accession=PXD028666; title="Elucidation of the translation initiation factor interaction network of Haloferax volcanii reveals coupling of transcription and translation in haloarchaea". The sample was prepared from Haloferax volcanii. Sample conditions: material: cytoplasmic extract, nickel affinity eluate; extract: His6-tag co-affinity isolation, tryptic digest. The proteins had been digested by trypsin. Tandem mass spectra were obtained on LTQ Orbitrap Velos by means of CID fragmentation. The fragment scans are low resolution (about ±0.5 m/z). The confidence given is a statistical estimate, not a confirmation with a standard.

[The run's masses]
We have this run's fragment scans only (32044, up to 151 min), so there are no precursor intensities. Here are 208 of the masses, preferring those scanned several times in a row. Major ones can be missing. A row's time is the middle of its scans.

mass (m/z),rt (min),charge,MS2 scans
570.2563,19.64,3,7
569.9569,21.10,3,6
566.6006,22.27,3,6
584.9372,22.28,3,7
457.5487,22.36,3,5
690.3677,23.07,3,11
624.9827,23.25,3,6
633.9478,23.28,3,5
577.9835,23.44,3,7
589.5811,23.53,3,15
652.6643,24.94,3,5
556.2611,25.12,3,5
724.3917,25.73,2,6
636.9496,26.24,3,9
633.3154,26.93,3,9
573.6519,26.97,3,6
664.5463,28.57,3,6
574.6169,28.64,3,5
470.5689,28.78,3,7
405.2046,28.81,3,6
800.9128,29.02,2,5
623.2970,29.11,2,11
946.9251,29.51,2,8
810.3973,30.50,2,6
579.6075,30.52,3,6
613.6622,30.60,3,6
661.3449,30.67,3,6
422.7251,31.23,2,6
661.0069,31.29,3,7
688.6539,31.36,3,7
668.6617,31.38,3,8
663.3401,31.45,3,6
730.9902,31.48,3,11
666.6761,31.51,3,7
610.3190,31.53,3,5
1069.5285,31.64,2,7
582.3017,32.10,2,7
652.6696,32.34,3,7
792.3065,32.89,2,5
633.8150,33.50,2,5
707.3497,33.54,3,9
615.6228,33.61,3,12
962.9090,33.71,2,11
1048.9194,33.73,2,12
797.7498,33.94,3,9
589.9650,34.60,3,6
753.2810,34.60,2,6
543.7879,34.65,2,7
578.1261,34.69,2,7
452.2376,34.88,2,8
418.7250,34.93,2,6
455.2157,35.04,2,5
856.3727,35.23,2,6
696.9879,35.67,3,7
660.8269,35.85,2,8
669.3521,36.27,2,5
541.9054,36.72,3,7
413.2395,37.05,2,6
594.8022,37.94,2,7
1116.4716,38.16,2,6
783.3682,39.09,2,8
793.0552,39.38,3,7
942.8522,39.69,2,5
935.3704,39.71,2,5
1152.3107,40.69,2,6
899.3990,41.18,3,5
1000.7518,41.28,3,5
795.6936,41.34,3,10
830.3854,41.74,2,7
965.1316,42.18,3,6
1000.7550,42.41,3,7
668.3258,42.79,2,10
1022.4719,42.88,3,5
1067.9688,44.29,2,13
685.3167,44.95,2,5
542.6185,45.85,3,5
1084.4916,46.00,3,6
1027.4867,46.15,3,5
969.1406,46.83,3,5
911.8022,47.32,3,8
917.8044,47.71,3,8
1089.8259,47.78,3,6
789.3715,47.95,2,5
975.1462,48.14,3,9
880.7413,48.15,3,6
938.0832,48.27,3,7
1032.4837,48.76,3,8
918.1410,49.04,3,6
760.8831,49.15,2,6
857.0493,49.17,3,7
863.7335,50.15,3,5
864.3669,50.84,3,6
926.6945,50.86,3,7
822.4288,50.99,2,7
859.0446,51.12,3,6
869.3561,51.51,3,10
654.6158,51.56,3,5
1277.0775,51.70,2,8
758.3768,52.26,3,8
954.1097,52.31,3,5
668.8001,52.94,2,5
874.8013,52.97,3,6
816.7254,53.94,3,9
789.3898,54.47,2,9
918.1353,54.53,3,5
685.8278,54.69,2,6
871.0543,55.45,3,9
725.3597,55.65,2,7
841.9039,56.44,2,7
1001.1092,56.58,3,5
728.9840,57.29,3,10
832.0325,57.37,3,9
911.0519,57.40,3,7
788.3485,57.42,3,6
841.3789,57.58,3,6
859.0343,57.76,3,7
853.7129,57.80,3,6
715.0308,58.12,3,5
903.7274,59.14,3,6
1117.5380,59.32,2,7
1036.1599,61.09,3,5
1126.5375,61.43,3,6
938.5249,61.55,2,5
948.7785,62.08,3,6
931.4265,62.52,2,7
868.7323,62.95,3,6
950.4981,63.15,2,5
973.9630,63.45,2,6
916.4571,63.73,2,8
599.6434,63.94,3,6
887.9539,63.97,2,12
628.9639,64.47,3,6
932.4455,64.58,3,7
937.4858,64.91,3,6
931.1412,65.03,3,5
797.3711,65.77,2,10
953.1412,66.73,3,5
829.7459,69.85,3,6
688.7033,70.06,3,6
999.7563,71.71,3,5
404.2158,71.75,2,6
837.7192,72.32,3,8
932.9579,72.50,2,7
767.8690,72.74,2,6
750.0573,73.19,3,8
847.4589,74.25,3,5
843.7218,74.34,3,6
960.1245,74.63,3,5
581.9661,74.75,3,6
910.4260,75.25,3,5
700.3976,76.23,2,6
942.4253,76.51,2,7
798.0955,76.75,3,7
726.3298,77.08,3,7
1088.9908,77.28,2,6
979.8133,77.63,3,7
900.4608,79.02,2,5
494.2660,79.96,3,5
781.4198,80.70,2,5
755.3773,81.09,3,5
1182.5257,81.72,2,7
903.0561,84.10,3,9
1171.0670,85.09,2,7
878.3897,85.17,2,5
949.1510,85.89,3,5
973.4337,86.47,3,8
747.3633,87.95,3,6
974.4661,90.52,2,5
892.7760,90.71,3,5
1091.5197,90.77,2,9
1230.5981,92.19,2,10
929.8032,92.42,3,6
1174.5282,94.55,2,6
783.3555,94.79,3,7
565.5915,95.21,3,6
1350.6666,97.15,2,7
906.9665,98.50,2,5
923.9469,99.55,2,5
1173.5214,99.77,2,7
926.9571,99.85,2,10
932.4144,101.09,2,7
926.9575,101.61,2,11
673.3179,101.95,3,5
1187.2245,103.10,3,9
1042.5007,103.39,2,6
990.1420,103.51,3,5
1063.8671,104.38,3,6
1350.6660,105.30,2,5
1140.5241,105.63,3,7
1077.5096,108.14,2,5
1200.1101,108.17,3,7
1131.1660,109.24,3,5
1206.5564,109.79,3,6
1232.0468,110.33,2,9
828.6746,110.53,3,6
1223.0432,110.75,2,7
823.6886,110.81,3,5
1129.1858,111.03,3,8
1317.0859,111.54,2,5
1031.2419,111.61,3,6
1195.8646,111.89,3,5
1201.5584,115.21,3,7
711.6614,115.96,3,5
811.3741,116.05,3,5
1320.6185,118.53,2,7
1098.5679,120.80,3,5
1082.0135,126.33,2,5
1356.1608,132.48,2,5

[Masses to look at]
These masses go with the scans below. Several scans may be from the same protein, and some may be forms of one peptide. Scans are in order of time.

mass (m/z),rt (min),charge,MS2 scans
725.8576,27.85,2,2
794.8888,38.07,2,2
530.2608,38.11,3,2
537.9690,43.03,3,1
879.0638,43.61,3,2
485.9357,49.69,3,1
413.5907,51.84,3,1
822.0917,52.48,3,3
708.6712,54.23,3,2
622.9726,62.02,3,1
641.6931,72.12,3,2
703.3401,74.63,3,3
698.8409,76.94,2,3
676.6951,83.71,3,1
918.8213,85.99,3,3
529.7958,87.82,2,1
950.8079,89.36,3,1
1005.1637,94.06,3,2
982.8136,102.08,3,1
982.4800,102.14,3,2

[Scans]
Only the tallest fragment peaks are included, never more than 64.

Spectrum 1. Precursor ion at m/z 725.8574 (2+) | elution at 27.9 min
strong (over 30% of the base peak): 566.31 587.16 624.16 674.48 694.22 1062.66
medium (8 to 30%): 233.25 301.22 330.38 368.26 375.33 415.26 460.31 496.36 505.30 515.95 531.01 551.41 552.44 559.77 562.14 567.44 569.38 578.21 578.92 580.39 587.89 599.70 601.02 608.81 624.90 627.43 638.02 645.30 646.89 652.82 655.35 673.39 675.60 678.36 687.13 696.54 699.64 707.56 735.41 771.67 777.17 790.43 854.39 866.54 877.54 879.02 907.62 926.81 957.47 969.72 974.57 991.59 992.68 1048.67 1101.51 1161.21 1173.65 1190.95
What each peak is: 566.31 = y_5 | 790.43 = y_7 | 877.54 = y_8 | 991.59 = y_9 | 496.36 = y_9++ | 1062.66 = y_10 | 460.31 = b_4 | 1048.67 = b_9 | 1173.65 = y_11-NH3 | 233.25 = a_2 | 992.68 = y_9 13C
Suggested sequence: FLQANSSHYNAAK
Est. probability: 99%
From: Oxidoreductase (O34187)

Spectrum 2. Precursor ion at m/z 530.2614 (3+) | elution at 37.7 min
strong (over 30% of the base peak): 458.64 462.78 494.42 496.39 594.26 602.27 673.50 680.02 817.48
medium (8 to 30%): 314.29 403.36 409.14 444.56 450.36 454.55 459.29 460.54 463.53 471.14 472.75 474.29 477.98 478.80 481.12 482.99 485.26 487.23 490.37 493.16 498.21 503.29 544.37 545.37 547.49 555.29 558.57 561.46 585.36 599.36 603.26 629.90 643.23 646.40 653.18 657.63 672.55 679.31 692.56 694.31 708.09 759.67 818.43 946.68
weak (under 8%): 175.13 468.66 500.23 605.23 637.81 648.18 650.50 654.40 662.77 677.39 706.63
What each peak is: 175.13 = y_1 | 403.36 = y_3 | 474.29 = y_4 | 602.27 = y_6 | 673.50 = y_7 | 468.66 = y_9++ | 817.48 = b_8 | 409.14 = b_8++ | 458.64 = b_9++ | 494.42 = b_10++ | 558.57 = b_12++ | 594.26 = b_13++ | 708.09 = b_15++ | 603.26 = y_6 13C | 818.43 = b_8 13C
Suggested sequence: HTATADGYVAGAAVER
Est. probability: 99%
From: S1 RNA-binding domain-containing protein (JK351_16255, A0A8T5CIK7)

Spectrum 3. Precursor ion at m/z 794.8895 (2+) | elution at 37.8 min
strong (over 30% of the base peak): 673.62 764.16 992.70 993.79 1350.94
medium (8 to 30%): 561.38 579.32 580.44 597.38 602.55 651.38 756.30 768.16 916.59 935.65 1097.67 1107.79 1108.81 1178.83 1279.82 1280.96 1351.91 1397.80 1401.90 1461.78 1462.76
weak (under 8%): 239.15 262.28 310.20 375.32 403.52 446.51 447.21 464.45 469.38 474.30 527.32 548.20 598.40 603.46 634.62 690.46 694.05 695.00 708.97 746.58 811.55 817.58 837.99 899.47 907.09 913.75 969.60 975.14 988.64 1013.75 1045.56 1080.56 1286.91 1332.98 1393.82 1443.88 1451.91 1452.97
Same neutral mass as scan 2, at another charge and at about the same time. Shared peaks include scan 2's b_8, y_3, y_6 and y_7.
What each peak is: 403.52 = y_3 | 602.55 = y_6 | 673.62 = y_7 | 935.65 = y_9 | 992.70 = y_10 | 1107.79 = y_11 | 1178.83 = y_12 | 1279.82 = y_13 | 1350.94 = y_14 | 1451.91 = y_15 | 310.20 = b_3 | 597.38 = b_6 | 817.58 = b_8 | 916.59 = b_9 | 1332.98 = y_14-H2O | 464.45 = b_5-H2O | 579.32 = b_6-H2O | 969.60 = b_10-H2O | 1097.67 = b_12-H2O | 1397.80 = b_15-NH3 | 580.44 = b_6-H2O 13C | 598.40 = b_6 13C | 603.46 = y_6 13C | 993.79 = y_10 13C | 1108.81 = y_11 13C | 1351.91 = y_14 13C | 1452.97 = y_15 13C
Suggested sequence: HTATADGYVAGAAVER
Est. probability: 99%
From: S1 RNA-binding domain-containing protein (JK351_16255, A0A8T5CIK7)

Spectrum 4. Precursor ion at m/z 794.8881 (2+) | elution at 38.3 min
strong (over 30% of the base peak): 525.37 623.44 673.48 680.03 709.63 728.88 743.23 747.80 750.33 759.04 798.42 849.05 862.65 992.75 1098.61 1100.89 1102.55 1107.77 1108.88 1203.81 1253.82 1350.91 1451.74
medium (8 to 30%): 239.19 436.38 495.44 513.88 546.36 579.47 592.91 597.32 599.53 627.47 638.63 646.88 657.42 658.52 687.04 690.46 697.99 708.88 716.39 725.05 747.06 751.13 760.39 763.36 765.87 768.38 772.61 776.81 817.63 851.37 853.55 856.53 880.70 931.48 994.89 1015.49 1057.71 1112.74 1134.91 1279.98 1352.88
The same precursor as scan 3 and at about the same time. The peaks in common include scan 3's b_6, b_8, y_7, y_10, y_11, y_13, y_14 and y_15.
What each peak is: 673.48 = y_7 | 772.61 = y_8 | 992.75 = y_10 | 1107.77 = y_11 | 1279.98 = y_13 | 1350.91 = y_14 | 1451.74 = y_15 | 239.19 = b_2 | 597.32 = b_6 | 817.63 = b_8 | 579.47 = b_6-H2O | 1108.88 = y_11 13C
Suggested sequence: HTATADGYVAGAAVER
Est. probability: 90%
From: S1 RNA-binding domain-containing protein (JK351_16255, A0A8T5CIK7)

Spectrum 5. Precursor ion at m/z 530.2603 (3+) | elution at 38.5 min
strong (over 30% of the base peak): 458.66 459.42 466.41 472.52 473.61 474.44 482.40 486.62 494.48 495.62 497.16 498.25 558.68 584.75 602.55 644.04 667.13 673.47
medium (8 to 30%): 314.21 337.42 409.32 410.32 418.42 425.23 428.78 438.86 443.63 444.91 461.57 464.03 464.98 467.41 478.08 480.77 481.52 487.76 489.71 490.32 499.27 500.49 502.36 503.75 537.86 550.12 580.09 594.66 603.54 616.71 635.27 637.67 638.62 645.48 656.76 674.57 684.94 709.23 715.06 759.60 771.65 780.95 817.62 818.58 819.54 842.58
The same precursor as scan 2. The peaks in common include that scan's b_8, b_8++, b_9++, b_10++, b_12++, y_4, y_6 and y_7.
What each peak is: 474.44 = y_4 | 602.55 = y_6 | 673.47 = y_7 | 497.16 = y_10++ | 482.40 = b_5 | 817.62 = b_8 | 409.32 = b_8++ | 458.66 = b_9++ | 494.48 = b_10++ | 558.68 = b_12++ | 603.54 = y_6 13C | 674.57 = y_7 13C
Suggested sequence: HTATADGYVAGAAVER
Est. probability: 65%
From: S1 RNA-binding domain-containing protein (JK351_16255, A0A8T5CIK7), if the peptide is right

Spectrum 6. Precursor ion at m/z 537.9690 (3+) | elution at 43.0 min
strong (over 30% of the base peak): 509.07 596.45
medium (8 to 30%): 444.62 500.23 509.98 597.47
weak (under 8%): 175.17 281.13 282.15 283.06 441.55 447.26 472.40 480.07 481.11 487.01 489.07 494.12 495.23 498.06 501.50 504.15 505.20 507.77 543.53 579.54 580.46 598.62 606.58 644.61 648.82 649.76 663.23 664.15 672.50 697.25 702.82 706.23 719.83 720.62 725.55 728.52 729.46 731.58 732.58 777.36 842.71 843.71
What each peak is: 731.58 = y_7 | 444.62 = y_8++ | 509.07 = y_9++ | 596.45 = b_5 | 579.54 = b_5-NH3 | 500.23 = y_9-H2O++ or y_9-NH3++ | 580.46 = b_5-NH3 13C | 597.47 = b_5 13C
Suggested sequence: RLNPDERSTAALIR
Est. probability: 99%
From: tRNA (pseudouridine(54)-N(1))-methyltransferase (trmY, D4GTL8)

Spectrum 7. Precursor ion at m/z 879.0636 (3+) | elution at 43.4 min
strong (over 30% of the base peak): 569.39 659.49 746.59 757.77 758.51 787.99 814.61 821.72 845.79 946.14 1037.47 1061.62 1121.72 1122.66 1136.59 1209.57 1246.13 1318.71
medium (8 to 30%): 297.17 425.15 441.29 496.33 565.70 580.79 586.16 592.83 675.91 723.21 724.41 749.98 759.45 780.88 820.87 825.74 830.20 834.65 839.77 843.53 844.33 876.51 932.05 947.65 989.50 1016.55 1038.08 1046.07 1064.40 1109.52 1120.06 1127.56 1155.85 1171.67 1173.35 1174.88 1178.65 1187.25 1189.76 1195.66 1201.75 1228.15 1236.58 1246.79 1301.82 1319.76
What each peak is: 659.49 = y_7 | 746.59 = y_8 | 1061.62 = y_11 | 1189.76 = y_12 | 1318.71 = y_13 | 757.77 = y_15++ | 1121.72 = b_11 | 787.99 = b_15++ | 845.79 = b_16++ | 1046.07 = b_21++ | 1195.66 = b_24++ | 1171.67 = y_12-H2O | 821.72 = y_16++ or b_8 | 1122.66 = b_11 13C | 1319.76 = y_13 13C
Suggested sequence: IHDPDGDADGQPVEQDAESGGPTTVK
Est. probability: 90%
From: S1 RNA-binding domain-containing protein (JK351_16255, A0A8T5CIK7)

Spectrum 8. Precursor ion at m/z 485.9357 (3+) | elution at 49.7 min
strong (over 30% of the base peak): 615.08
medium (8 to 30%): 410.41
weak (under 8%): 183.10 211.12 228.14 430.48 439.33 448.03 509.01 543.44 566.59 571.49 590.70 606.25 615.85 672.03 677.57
What each peak is: 509.01 = y_9++ | 615.08 = y_11++ | 410.41 = y_11+++ | 228.14 = b_2 | 211.12 = b_2-NH3
Suggested sequence: LNPDERSTAALIR
Est. probability: 90%
From: tRNA (pseudouridine(54)-N(1))-methyltransferase (trmY, D4GTL8)

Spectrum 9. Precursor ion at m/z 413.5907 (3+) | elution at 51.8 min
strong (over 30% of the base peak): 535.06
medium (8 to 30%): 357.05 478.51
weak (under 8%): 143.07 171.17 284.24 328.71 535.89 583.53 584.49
What each peak is: 583.53 = y_5 | 478.51 = y_8++ | 535.06 = y_9++ | 357.05 = y_9+++ | 171.17 = b_2 | 284.24 = b_3 | 143.07 = a_2
Suggested sequence: AVLESRPIVVR
Est. probability: 90%
From: S1 RNA-binding domain-containing protein (JK351_16255, A0A8T5CIK7)

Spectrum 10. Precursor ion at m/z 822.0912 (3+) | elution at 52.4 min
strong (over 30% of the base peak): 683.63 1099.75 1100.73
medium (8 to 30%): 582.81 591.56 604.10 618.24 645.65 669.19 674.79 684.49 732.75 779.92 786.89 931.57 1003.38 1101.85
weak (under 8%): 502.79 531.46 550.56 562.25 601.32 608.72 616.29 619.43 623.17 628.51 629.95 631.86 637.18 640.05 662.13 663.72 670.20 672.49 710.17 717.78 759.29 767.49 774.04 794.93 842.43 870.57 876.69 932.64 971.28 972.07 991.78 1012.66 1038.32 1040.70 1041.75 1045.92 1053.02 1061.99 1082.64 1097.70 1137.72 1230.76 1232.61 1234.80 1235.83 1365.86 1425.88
What each peak is: 531.46 = y_5 | 628.51 = y_6 | 931.57 = y_9 | 1099.75 = y_11 | 550.56 = y_11++ | 1230.76 = y_12 | 1040.70 = b_9 | 1097.70 = b_10 | 1234.80 = b_11 | 618.24 = b_11++ | 1365.86 = b_12 | 683.63 = b_12++ | 767.49 = b_14++ | 645.65 = b_18+++ | 1003.38 = y_19-H2O++ | 674.79 = b_12-H2O++ or b_12-NH3++ | 932.64 = y_9 13C | 1041.75 = b_9 13C | 1100.73 = y_11 13C | 1235.83 = b_11 13C
Suggested sequence: ALEKREEAIGHMPAESSPGVSIR
Est. probability: 90%
From: tRNA (pseudouridine(54)-N(1))-methyltransferase (trmY, D4GTL8)

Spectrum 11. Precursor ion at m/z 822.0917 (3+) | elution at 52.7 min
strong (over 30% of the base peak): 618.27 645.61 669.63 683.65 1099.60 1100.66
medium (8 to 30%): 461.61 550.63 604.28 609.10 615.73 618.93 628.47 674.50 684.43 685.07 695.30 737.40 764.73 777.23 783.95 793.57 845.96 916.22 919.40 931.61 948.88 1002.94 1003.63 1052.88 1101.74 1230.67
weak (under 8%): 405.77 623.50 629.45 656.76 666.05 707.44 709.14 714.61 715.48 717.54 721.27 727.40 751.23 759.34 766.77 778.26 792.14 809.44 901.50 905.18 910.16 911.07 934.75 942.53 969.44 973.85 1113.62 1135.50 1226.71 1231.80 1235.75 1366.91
The same precursor as scan 10 and at about the same time. The peaks in common include scan 10's b_11++, b_12++, b_18+++, y_6, y_9, y_11, y_11++ and y_12.
What each peak is: 628.47 = y_6 | 931.61 = y_9 | 1099.60 = y_11 | 550.63 = y_11++ | 1230.67 = y_12 | 615.73 = y_12++ | 727.40 = b_6 | 618.27 = b_11++ | 683.65 = b_12++ | 919.40 = b_17++ | 645.61 = b_18+++ | 609.10 = b_11-H2O++ | 674.50 = b_12-H2O++ | 910.16 = b_17-H2O++ | 629.45 = y_6 13C | 1100.66 = y_11 13C | 1231.80 = y_12 13C
Suggested sequence: ALEKREEAIGHMPAESSPGVSIR
Est. probability: 90%
From: tRNA (pseudouridine(54)-N(1))-methyltransferase (trmY, D4GTL8)

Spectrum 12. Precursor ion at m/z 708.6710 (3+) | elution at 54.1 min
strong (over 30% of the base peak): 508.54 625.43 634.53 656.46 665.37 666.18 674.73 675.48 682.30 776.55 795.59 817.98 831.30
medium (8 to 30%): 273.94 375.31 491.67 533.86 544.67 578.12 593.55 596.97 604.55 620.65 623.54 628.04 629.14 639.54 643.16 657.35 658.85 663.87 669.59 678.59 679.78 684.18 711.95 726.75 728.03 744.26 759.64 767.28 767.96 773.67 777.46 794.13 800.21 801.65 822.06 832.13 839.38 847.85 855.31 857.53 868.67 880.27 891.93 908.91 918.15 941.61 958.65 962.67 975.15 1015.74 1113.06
What each peak is: 375.31 = y_3 | 604.55 = y_5 | 776.55 = y_7 | 962.67 = y_9 | 665.37 = y_12++ | 625.43 = b_5 | 795.59 = b_7 | 958.65 = b_8 | 1015.74 = b_9 | 508.54 = b_9++ | 639.54 = b_11++ | 674.73 = b_12++ | 817.98 = b_15++ | 941.61 = b_8-NH3 | 777.46 = y_7 13C
Suggested sequence: RPLEEAVYGM[+15.9949]DAATNDVTR
Est. probability: 98%
From: S1 RNA-binding domain-containing protein (JK351_16255, A0A8T5CIK7)

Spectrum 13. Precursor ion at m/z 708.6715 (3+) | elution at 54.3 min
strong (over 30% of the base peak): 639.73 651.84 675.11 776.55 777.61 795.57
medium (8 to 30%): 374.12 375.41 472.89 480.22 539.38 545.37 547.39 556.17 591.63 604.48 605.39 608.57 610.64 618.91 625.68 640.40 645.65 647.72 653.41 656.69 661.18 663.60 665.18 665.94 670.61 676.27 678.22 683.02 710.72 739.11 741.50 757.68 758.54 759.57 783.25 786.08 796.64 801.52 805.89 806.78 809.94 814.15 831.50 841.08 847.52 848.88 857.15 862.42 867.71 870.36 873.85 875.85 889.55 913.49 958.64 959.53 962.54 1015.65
The same precursor as scan 12 and at about the same time. Recurring here: that scan's b_8, b_9, b_11++, b_12++, y_3, y_5, y_7 and y_9.
What each peak is: 375.41 = y_3 | 604.48 = y_5 | 776.55 = y_7 | 847.52 = y_8 | 962.54 = y_9 | 795.57 = b_7 | 958.64 = b_8 | 1015.65 = b_9 | 639.73 = b_11++ | 675.11 = b_12++ | 710.72 = b_13++ | 758.54 = y_7-H2O | 777.61 = y_7 13C | 796.64 = b_7 13C | 959.53 = b_8 13C
Suggested sequence: RPLEEAVYGM[+15.9949]DAATNDVTR
Est. probability: 99%
From: S1 RNA-binding domain-containing protein (JK351_16255, A0A8T5CIK7)

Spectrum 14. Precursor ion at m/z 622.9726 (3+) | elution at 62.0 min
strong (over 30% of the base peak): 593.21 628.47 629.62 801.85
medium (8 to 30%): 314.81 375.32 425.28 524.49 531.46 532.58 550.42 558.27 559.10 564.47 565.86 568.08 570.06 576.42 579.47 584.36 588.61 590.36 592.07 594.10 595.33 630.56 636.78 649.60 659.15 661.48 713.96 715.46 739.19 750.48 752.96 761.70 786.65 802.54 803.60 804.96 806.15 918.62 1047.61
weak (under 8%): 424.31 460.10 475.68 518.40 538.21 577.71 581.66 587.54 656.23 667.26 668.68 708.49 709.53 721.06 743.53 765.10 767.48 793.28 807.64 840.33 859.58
Against scan 10, the neutral mass is about 597.36 Da lighter. Shared peaks include that scan's y_5, y_6 and y_11++.
What each peak is: 375.32 = y_3 | 531.46 = y_5 | 628.47 = y_6 | 314.81 = y_6++ | 715.46 = y_7 | 802.54 = y_8 | 550.42 = y_11++ | 804.96 = y_16++ | 425.28 = b_4-H2O | 750.48 = b_7-H2O | 524.49 = b_10-H2O++ | 568.08 = b_11-H2O++ | 629.62 = y_6 13C | 803.60 = y_8 13C
Suggested sequence: EEAIGHMPAESSPGVSIR
Est. probability: 90%
From: tRNA (pseudouridine(54)-N(1))-methyltransferase (trmY, D4GTL8)

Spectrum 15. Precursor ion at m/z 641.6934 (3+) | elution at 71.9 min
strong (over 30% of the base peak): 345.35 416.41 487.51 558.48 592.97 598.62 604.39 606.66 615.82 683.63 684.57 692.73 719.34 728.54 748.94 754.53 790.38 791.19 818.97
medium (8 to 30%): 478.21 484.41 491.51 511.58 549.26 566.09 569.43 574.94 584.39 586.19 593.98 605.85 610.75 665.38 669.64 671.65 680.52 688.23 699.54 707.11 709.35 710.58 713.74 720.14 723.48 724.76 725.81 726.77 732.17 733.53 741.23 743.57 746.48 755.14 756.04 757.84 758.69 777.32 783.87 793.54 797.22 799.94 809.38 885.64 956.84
What each peak is: 345.35 = y_3 | 416.41 = y_4 | 487.51 = y_5 | 558.48 = y_6 | 671.65 = y_7 | 728.54 = y_8 | 484.41 = y_11++ | 885.64 = b_9 | 598.62 = b_13++ | 683.63 = b_15++ | 754.53 = b_17++ | 790.38 = b_18++ | 719.34 = b_16++ or y_16++
Suggested sequence: AVVESAAEKAPAAGLAAAGIR
Est. probability: 99%
From: S1 RNA-binding domain-containing protein (JK351_16255, A0A8T5CIK7)

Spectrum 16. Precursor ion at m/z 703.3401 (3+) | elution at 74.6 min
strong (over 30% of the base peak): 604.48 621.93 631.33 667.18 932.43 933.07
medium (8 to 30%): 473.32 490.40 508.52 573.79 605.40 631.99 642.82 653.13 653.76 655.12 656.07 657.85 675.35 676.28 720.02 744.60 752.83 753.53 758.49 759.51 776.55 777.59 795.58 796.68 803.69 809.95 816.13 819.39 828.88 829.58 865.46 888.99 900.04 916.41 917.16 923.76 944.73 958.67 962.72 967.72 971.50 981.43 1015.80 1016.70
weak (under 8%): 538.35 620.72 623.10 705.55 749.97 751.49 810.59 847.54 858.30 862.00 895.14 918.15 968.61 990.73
Relative to scan 12, the neutral mass is about 15.99 Da lighter. The peaks in common include that scan's b_7, b_8, b_9++, y_5 and y_7. Shifted by that mass, divided by the ion's charge: that scan's b_11++ to 631.33, b_12++ to 667.18, b_15++ to 809.95.
What each peak is: 490.40 = y_4 | 604.48 = y_5 | 705.55 = y_6 | 776.55 = y_7 | 847.54 = y_8 | 795.58 = b_7 | 958.67 = b_8 | 508.52 = b_9++ | 631.33 = b_11++ | 667.18 = b_12++ | 809.95 = b_15++ | 917.16 = b_17++ | 758.49 = y_7-H2O | 829.58 = y_8-H2O | 538.35 = y_10-H2O++ | 967.72 = b_18++ or y_18-H2O++ | 605.40 = y_5 13C | 796.68 = b_7 13C
Suggested sequence: RPLEEAVYGMDAATNDVTR
Est. probability: 99%
From: S1 RNA-binding domain-containing protein (JK351_16255, A0A8T5CIK7)

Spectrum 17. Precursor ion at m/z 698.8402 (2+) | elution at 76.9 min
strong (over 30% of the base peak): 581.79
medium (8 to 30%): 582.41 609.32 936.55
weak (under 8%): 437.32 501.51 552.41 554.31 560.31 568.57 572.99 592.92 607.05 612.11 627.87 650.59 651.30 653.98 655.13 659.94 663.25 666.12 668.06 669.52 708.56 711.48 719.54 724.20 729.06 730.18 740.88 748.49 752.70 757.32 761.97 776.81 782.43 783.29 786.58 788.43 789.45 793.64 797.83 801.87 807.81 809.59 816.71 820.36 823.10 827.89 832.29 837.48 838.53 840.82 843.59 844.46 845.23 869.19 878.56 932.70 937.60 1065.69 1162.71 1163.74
What each peak is: 437.32 = y_3 | 609.32 = y_5 | 708.56 = y_6 | 837.48 = y_7 | 936.55 = y_8 | 1065.69 = y_9 | 1162.71 = y_10 | 581.79 = y_10++ | 560.31 = b_5 | 788.43 = b_7 | 820.36 = y_7-NH3 | 789.45 = b_7 13C | 838.53 = y_7 13C | 937.60 = y_8 13C | 1163.74 = y_10 13C
Suggested sequence: AYPEVEVGDYVR
Est. probability: 99%
From: S1 RNA-binding domain-containing protein (JK351_16255, A0A8T5CIK7)

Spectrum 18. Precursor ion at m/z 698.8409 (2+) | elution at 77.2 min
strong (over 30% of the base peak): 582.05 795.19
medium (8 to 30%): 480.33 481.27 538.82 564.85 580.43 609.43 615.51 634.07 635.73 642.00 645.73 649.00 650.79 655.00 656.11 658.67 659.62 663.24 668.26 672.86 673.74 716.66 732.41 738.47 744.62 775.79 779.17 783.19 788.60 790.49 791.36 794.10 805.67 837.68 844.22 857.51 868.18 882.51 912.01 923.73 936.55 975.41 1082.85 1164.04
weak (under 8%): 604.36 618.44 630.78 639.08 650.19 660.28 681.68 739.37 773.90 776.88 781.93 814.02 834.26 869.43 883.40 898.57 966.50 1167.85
The same precursor as scan 17 and at about the same time. The peaks in common include that scan's y_5, y_8 and y_10++.
What each peak is: 609.43 = y_5 | 936.55 = y_8 | 582.05 = y_10++
Suggested sequence: AYPEVEVGDYVR
Est. probability: 90%
From: S1 RNA-binding domain-containing protein (JK351_16255, A0A8T5CIK7)

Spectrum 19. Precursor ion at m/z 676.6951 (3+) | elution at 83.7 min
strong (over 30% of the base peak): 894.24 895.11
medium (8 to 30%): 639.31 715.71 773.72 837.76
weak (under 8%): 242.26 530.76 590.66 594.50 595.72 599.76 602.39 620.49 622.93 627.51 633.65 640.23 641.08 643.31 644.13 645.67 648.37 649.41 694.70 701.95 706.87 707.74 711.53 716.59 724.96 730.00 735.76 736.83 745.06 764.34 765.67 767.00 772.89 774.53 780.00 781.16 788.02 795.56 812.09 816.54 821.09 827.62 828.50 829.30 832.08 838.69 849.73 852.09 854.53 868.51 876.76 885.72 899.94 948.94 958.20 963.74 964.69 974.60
What each peak is: 594.50 = y_10++ | 715.71 = y_12++ | 772.89 = y_13++ | 837.76 = y_14++ | 894.24 = y_15++ | 958.20 = y_16++ | 639.31 = y_16+++
Suggested sequence: IKLEDEIETAQANLERR
Est. probability: 90%
From: S1 RNA-binding domain-containing protein (JK351_16255, A0A8T5CIK7)

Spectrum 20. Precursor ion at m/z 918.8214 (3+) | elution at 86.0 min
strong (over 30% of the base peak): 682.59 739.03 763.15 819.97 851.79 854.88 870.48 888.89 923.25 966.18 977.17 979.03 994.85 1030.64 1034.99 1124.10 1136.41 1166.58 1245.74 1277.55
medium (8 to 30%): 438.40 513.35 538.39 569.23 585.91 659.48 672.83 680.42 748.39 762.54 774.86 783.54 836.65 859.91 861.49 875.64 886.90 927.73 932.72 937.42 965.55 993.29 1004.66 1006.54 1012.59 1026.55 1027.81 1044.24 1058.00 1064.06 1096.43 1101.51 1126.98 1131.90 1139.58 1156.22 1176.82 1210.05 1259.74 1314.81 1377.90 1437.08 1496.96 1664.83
What each peak is: 1259.74 = y_13 | 1034.99 = y_21++ | 1136.41 = y_23++ | 1139.58 = b_11 | 748.39 = b_15++ | 888.89 = b_18++ | 993.29 = b_20++ | 1058.00 = b_21++ | 870.48 = b_27+++
Suggested sequence: LADALSDEARPDAVAPLAAHEPVAAVGK
Est. probability: 90%
From: S1 RNA-binding domain-containing protein (JK351_16255, A0A8T5CIK7)

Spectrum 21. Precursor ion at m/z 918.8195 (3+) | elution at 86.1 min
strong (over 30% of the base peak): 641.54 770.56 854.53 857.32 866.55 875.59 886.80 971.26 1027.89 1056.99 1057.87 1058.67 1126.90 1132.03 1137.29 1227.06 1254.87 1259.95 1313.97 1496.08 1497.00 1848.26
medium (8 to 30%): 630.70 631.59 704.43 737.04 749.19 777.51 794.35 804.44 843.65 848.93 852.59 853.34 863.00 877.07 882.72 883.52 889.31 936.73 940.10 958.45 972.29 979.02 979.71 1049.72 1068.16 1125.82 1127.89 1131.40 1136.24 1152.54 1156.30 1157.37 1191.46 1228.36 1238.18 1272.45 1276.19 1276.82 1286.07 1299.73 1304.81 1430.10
The same precursor as scan 20 and at about the same time. Shared peaks include scan 20's b_18++, b_21++, y_13 and y_23++.
What each peak is: 641.54 = y_7 | 770.56 = y_8 | 979.02 = y_10 | 1049.72 = y_11 | 1259.95 = y_13 | 630.70 = y_13++ | 1430.10 = y_15 | 857.32 = y_18++ | 1136.24 = y_23++ | 1228.36 = y_25++ | 1286.07 = y_26++ | 886.80 = b_9 | 1254.87 = b_12 | 1496.08 = b_15 | 889.31 = b_18++ | 1848.26 = b_19 | 1057.87 = b_21++ | 1191.46 = b_24++ | 1227.06 = b_25++ | 1304.81 = b_27++
Suggested sequence: LADALSDEARPDAVAPLAAHEPVAAVGK
Est. probability: 99%
From: S1 RNA-binding domain-containing protein (JK351_16255, A0A8T5CIK7)

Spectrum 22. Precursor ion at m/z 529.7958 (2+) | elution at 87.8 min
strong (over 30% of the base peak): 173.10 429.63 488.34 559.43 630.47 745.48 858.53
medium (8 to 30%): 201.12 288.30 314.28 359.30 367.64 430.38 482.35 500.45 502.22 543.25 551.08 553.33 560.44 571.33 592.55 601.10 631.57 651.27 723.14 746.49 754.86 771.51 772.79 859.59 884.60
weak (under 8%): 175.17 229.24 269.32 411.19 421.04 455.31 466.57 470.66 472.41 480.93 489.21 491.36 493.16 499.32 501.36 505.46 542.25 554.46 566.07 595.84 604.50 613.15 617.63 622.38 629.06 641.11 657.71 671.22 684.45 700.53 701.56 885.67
What each peak is: 175.17 = y_1 | 288.30 = y_2 | 359.30 = y_3 | 488.34 = y_4 | 559.43 = y_5 | 630.47 = y_6 | 745.48 = y_7 | 858.53 = y_8 | 429.63 = y_8++ | 201.12 = b_2 | 314.28 = b_3 | 500.45 = b_5 | 571.33 = b_6 | 700.53 = b_7 | 771.51 = b_8 | 884.60 = b_9 | 482.35 = b_5-H2O | 553.33 = b_6-H2O | 173.10 = a_2 | 472.41 = a_5 | 489.21 = y_4 13C | 501.36 = b_5 13C | 560.44 = y_5 13C | 631.57 = y_6 13C | 746.49 = y_7 13C | 859.59 = y_8 13C | 885.67 = b_9 13C
Suggested sequence: SLLDAAEAIR
Est. probability: 99%
From: S1 RNA-binding domain-containing protein (JK351_16255, A0A8T5CIK7)

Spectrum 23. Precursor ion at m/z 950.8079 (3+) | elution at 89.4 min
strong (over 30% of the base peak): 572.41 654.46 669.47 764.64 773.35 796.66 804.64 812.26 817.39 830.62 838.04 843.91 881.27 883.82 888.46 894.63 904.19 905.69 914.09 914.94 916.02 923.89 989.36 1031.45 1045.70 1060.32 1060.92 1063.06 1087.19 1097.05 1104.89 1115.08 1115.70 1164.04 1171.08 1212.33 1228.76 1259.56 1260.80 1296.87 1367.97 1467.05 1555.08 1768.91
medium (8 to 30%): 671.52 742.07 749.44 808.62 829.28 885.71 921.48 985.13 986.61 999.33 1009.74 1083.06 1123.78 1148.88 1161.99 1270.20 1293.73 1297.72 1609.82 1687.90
What each peak is: 654.46 = y_6 | 1045.70 = y_9 | 1296.87 = y_11 | 1367.97 = y_12 | 1467.05 = y_13 | 1555.08 = b_15 | 985.13 = b_18++ | 1171.08 = y_21++ or b_11 | 1297.72 = y_11 13C
Suggested sequence: LGPEILHADHSITVAHNYLDTAGYSR
Est. probability: 90%
From: tRNA (pseudouridine(54)-N(1))-methyltransferase (trmY, D4GTL8)

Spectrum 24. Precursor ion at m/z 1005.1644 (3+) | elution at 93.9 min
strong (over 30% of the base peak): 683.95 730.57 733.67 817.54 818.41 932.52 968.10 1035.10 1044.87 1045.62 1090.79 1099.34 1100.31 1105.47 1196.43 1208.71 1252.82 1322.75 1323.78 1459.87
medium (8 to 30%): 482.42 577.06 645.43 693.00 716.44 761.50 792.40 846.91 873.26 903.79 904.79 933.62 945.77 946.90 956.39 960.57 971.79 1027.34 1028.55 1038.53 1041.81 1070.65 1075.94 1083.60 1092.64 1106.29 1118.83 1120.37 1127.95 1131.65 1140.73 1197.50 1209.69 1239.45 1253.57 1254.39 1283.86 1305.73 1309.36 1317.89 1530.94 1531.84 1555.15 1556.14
Against scan 23, the neutral mass is about 163.07 Da heavier. Shifted by that mass: scan 23's y_6 to 817.54 (y_7 here), y_9 to 1208.71 (y_10 here), y_11 to 1459.87 (y_12 here), y_12 to 1530.94 (y_13 here).
What each peak is: 645.43 = y_5 | 716.44 = y_6 | 817.54 = y_7 | 932.52 = y_8 | 1045.62 = y_9 | 1208.71 = y_10 | 1322.75 = y_11 | 1459.87 = y_12 | 730.57 = y_12++ | 1530.94 = y_13 | 1127.95 = y_20++ | 1196.43 = y_21++ | 1252.82 = y_22++ | 1309.36 = y_23++ | 873.26 = y_23+++ | 1283.86 = b_12 | 693.00 = b_13++ | 846.91 = b_16++ | 903.79 = b_17++ | 1041.81 = b_19++ | 1099.34 = b_20++ | 1305.73 = y_11-NH3 | 1118.83 = y_20-H2O++ | 683.95 = b_13-H2O++ | 1140.73 = b_21-H2O++ | 482.42 = a_5 | 818.41 = y_7 13C | 933.62 = y_8 13C | 1209.69 = y_10 13C | 1323.78 = y_11 13C | 1531.84 = y_13 13C
Suggested sequence: LGPEILHADHSITVAHNYLDTAGYSRY
Est. probability: 99%
From: tRNA (pseudouridine(54)-N(1))-methyltransferase (trmY, D4GTL8)

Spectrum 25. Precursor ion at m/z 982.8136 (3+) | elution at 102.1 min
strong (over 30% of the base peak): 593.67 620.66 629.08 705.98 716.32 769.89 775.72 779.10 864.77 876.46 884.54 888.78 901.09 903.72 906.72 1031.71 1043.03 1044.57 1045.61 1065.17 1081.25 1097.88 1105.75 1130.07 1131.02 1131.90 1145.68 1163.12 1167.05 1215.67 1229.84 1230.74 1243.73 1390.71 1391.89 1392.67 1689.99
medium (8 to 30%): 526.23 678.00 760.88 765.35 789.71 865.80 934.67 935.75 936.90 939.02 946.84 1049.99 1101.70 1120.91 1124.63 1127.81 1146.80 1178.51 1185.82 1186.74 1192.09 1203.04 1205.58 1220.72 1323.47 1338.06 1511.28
What each peak is: 716.32 = y_8 | 1031.71 = y_11 | 1178.51 = y_12 | 1390.71 = y_14 | 1689.99 = y_17 | 1192.09 = y_24++ | 876.46 = b_7 | 1185.82 = b_10 | 593.67 = b_10++ | 629.08 = b_11++ | 884.54 = b_16++ | 705.98 = b_19+++ | 1229.84 = b_22++ | 1220.72 = b_22-H2O++
Suggested sequence: MRQFIVTGHDAPTTPDFSLDDIAGGAGR with an M+1 precursor
Est. probability: 85%
From: tRNA (pseudouridine(54)-N(1))-methyltransferase (trmY, D4GTL8)

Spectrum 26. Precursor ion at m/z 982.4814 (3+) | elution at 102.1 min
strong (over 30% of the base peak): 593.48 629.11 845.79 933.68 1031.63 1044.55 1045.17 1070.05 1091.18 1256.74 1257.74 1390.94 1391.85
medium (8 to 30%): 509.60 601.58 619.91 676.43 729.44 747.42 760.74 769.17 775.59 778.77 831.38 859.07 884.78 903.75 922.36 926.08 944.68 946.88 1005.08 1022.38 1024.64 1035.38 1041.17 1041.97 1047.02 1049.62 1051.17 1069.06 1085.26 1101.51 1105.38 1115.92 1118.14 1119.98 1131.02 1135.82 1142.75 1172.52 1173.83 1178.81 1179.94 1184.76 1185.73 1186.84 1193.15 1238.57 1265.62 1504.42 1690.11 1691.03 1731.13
What each peak is: 601.58 = y_7 | 831.38 = y_9 | 944.68 = y_10 | 1031.63 = y_11 | 1178.81 = y_12 | 1390.94 = y_14 | 1690.11 = y_17 | 845.79 = y_17++ | 1135.82 = y_23++ | 676.43 = b_5 | 775.59 = b_6 | 933.68 = b_8 | 1185.73 = b_10 | 593.48 = b_10++ | 1256.74 = b_11 | 629.11 = b_11++ | 778.77 = b_14++ | 884.78 = b_16++ | 1115.92 = b_20++ | 1179.94 = y_12 13C | 1257.74 = b_11 13C | 1391.85 = y_14 13C | 1691.03 = y_17 13C
Suggested sequence: MRQFIVTGHDAPTTPDFSLDDIAGGAGR
Est. probability: 99%
From: tRNA (pseudouridine(54)-N(1))-methyltransferase (trmY, D4GTL8)

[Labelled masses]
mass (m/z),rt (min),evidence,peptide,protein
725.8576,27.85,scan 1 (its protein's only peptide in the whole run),FLQANSSHYNAAK,Oxidoreductase (O34187) (rests on one peptide)
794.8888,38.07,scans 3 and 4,HTATADGYVAGAAVER,S1 RNA-binding domain-containing protein (A0A8T5CIK7)
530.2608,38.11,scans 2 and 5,HTATADGYVAGAAVER,S1 RNA-binding domain-containing protein (A0A8T5CIK7)
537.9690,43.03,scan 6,RLNPDERSTAALIR,trmY
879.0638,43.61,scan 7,IHDPDGDADGQPVEQDAESGGPTTVK,S1 RNA-binding domain-containing protein (A0A8T5CIK7)
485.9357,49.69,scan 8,LNPDERSTAALIR,trmY
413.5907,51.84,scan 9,AVLESRPIVVR,S1 RNA-binding domain-containing protein (A0A8T5CIK7)
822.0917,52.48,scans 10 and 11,ALEKREEAIGHMPAESSPGVSIR,trmY
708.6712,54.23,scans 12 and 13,RPLEEAVYGM[+15.9949]DAATNDVTR,S1 RNA-binding domain-containing protein (A0A8T5CIK7)
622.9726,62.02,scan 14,EEAIGHMPAESSPGVSIR,trmY
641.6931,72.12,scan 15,AVVESAAEKAPAAGLAAAGIR,S1 RNA-binding domain-containing protein (A0A8T5CIK7)
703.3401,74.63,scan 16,RPLEEAVYGMDAATNDVTR,S1 RNA-binding domain-containing protein (A0A8T5CIK7)
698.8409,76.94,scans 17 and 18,AYPEVEVGDYVR,S1 RNA-binding domain-containing protein (A0A8T5CIK7)
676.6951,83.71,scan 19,IKLEDEIETAQANLERR,S1 RNA-binding domain-containing protein (A0A8T5CIK7)
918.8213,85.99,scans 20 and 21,LADALSDEARPDAVAPLAAHEPVAAVGK,S1 RNA-binding domain-containing protein (A0A8T5CIK7)
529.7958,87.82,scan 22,SLLDAAEAIR,S1 RNA-binding domain-containing protein (A0A8T5CIK7)
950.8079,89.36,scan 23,LGPEILHADHSITVAHNYLDTAGYSR,trmY
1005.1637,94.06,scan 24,LGPEILHADHSITVAHNYLDTAGYSRY,trmY
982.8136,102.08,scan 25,MRQFIVTGHDAPTTPDFSLDDIAGGAGR with an M+1 precursor,trmY
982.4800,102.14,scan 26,MRQFIVTGHDAPTTPDFSLDDIAGGAGR,trmY

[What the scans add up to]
- Scans 2, 3, 4, 7, 9, 12, 13, 15, 16, 17, 18, 19, 20, 21 and 22: 9 peptides of S1 RNA-binding domain-containing protein (JK351_16255, A0A8T5CIK7). These scans cover residues 103-128, 286-297, 331-368, 370-396, 419-437, 604-620 and 683-703 of its 729 residues. Scan 5 may belong here too.
- Scans 6, 8, 10, 11, 14, 23, 24, 25 and 26: 7 peptides of tRNA (pseudouridine(54)-N(1))-methyltransferase (trmY, D4GTL8). These scans cover residues 1-28, 71-84, 86-108 and 172-198 of its 198 residues.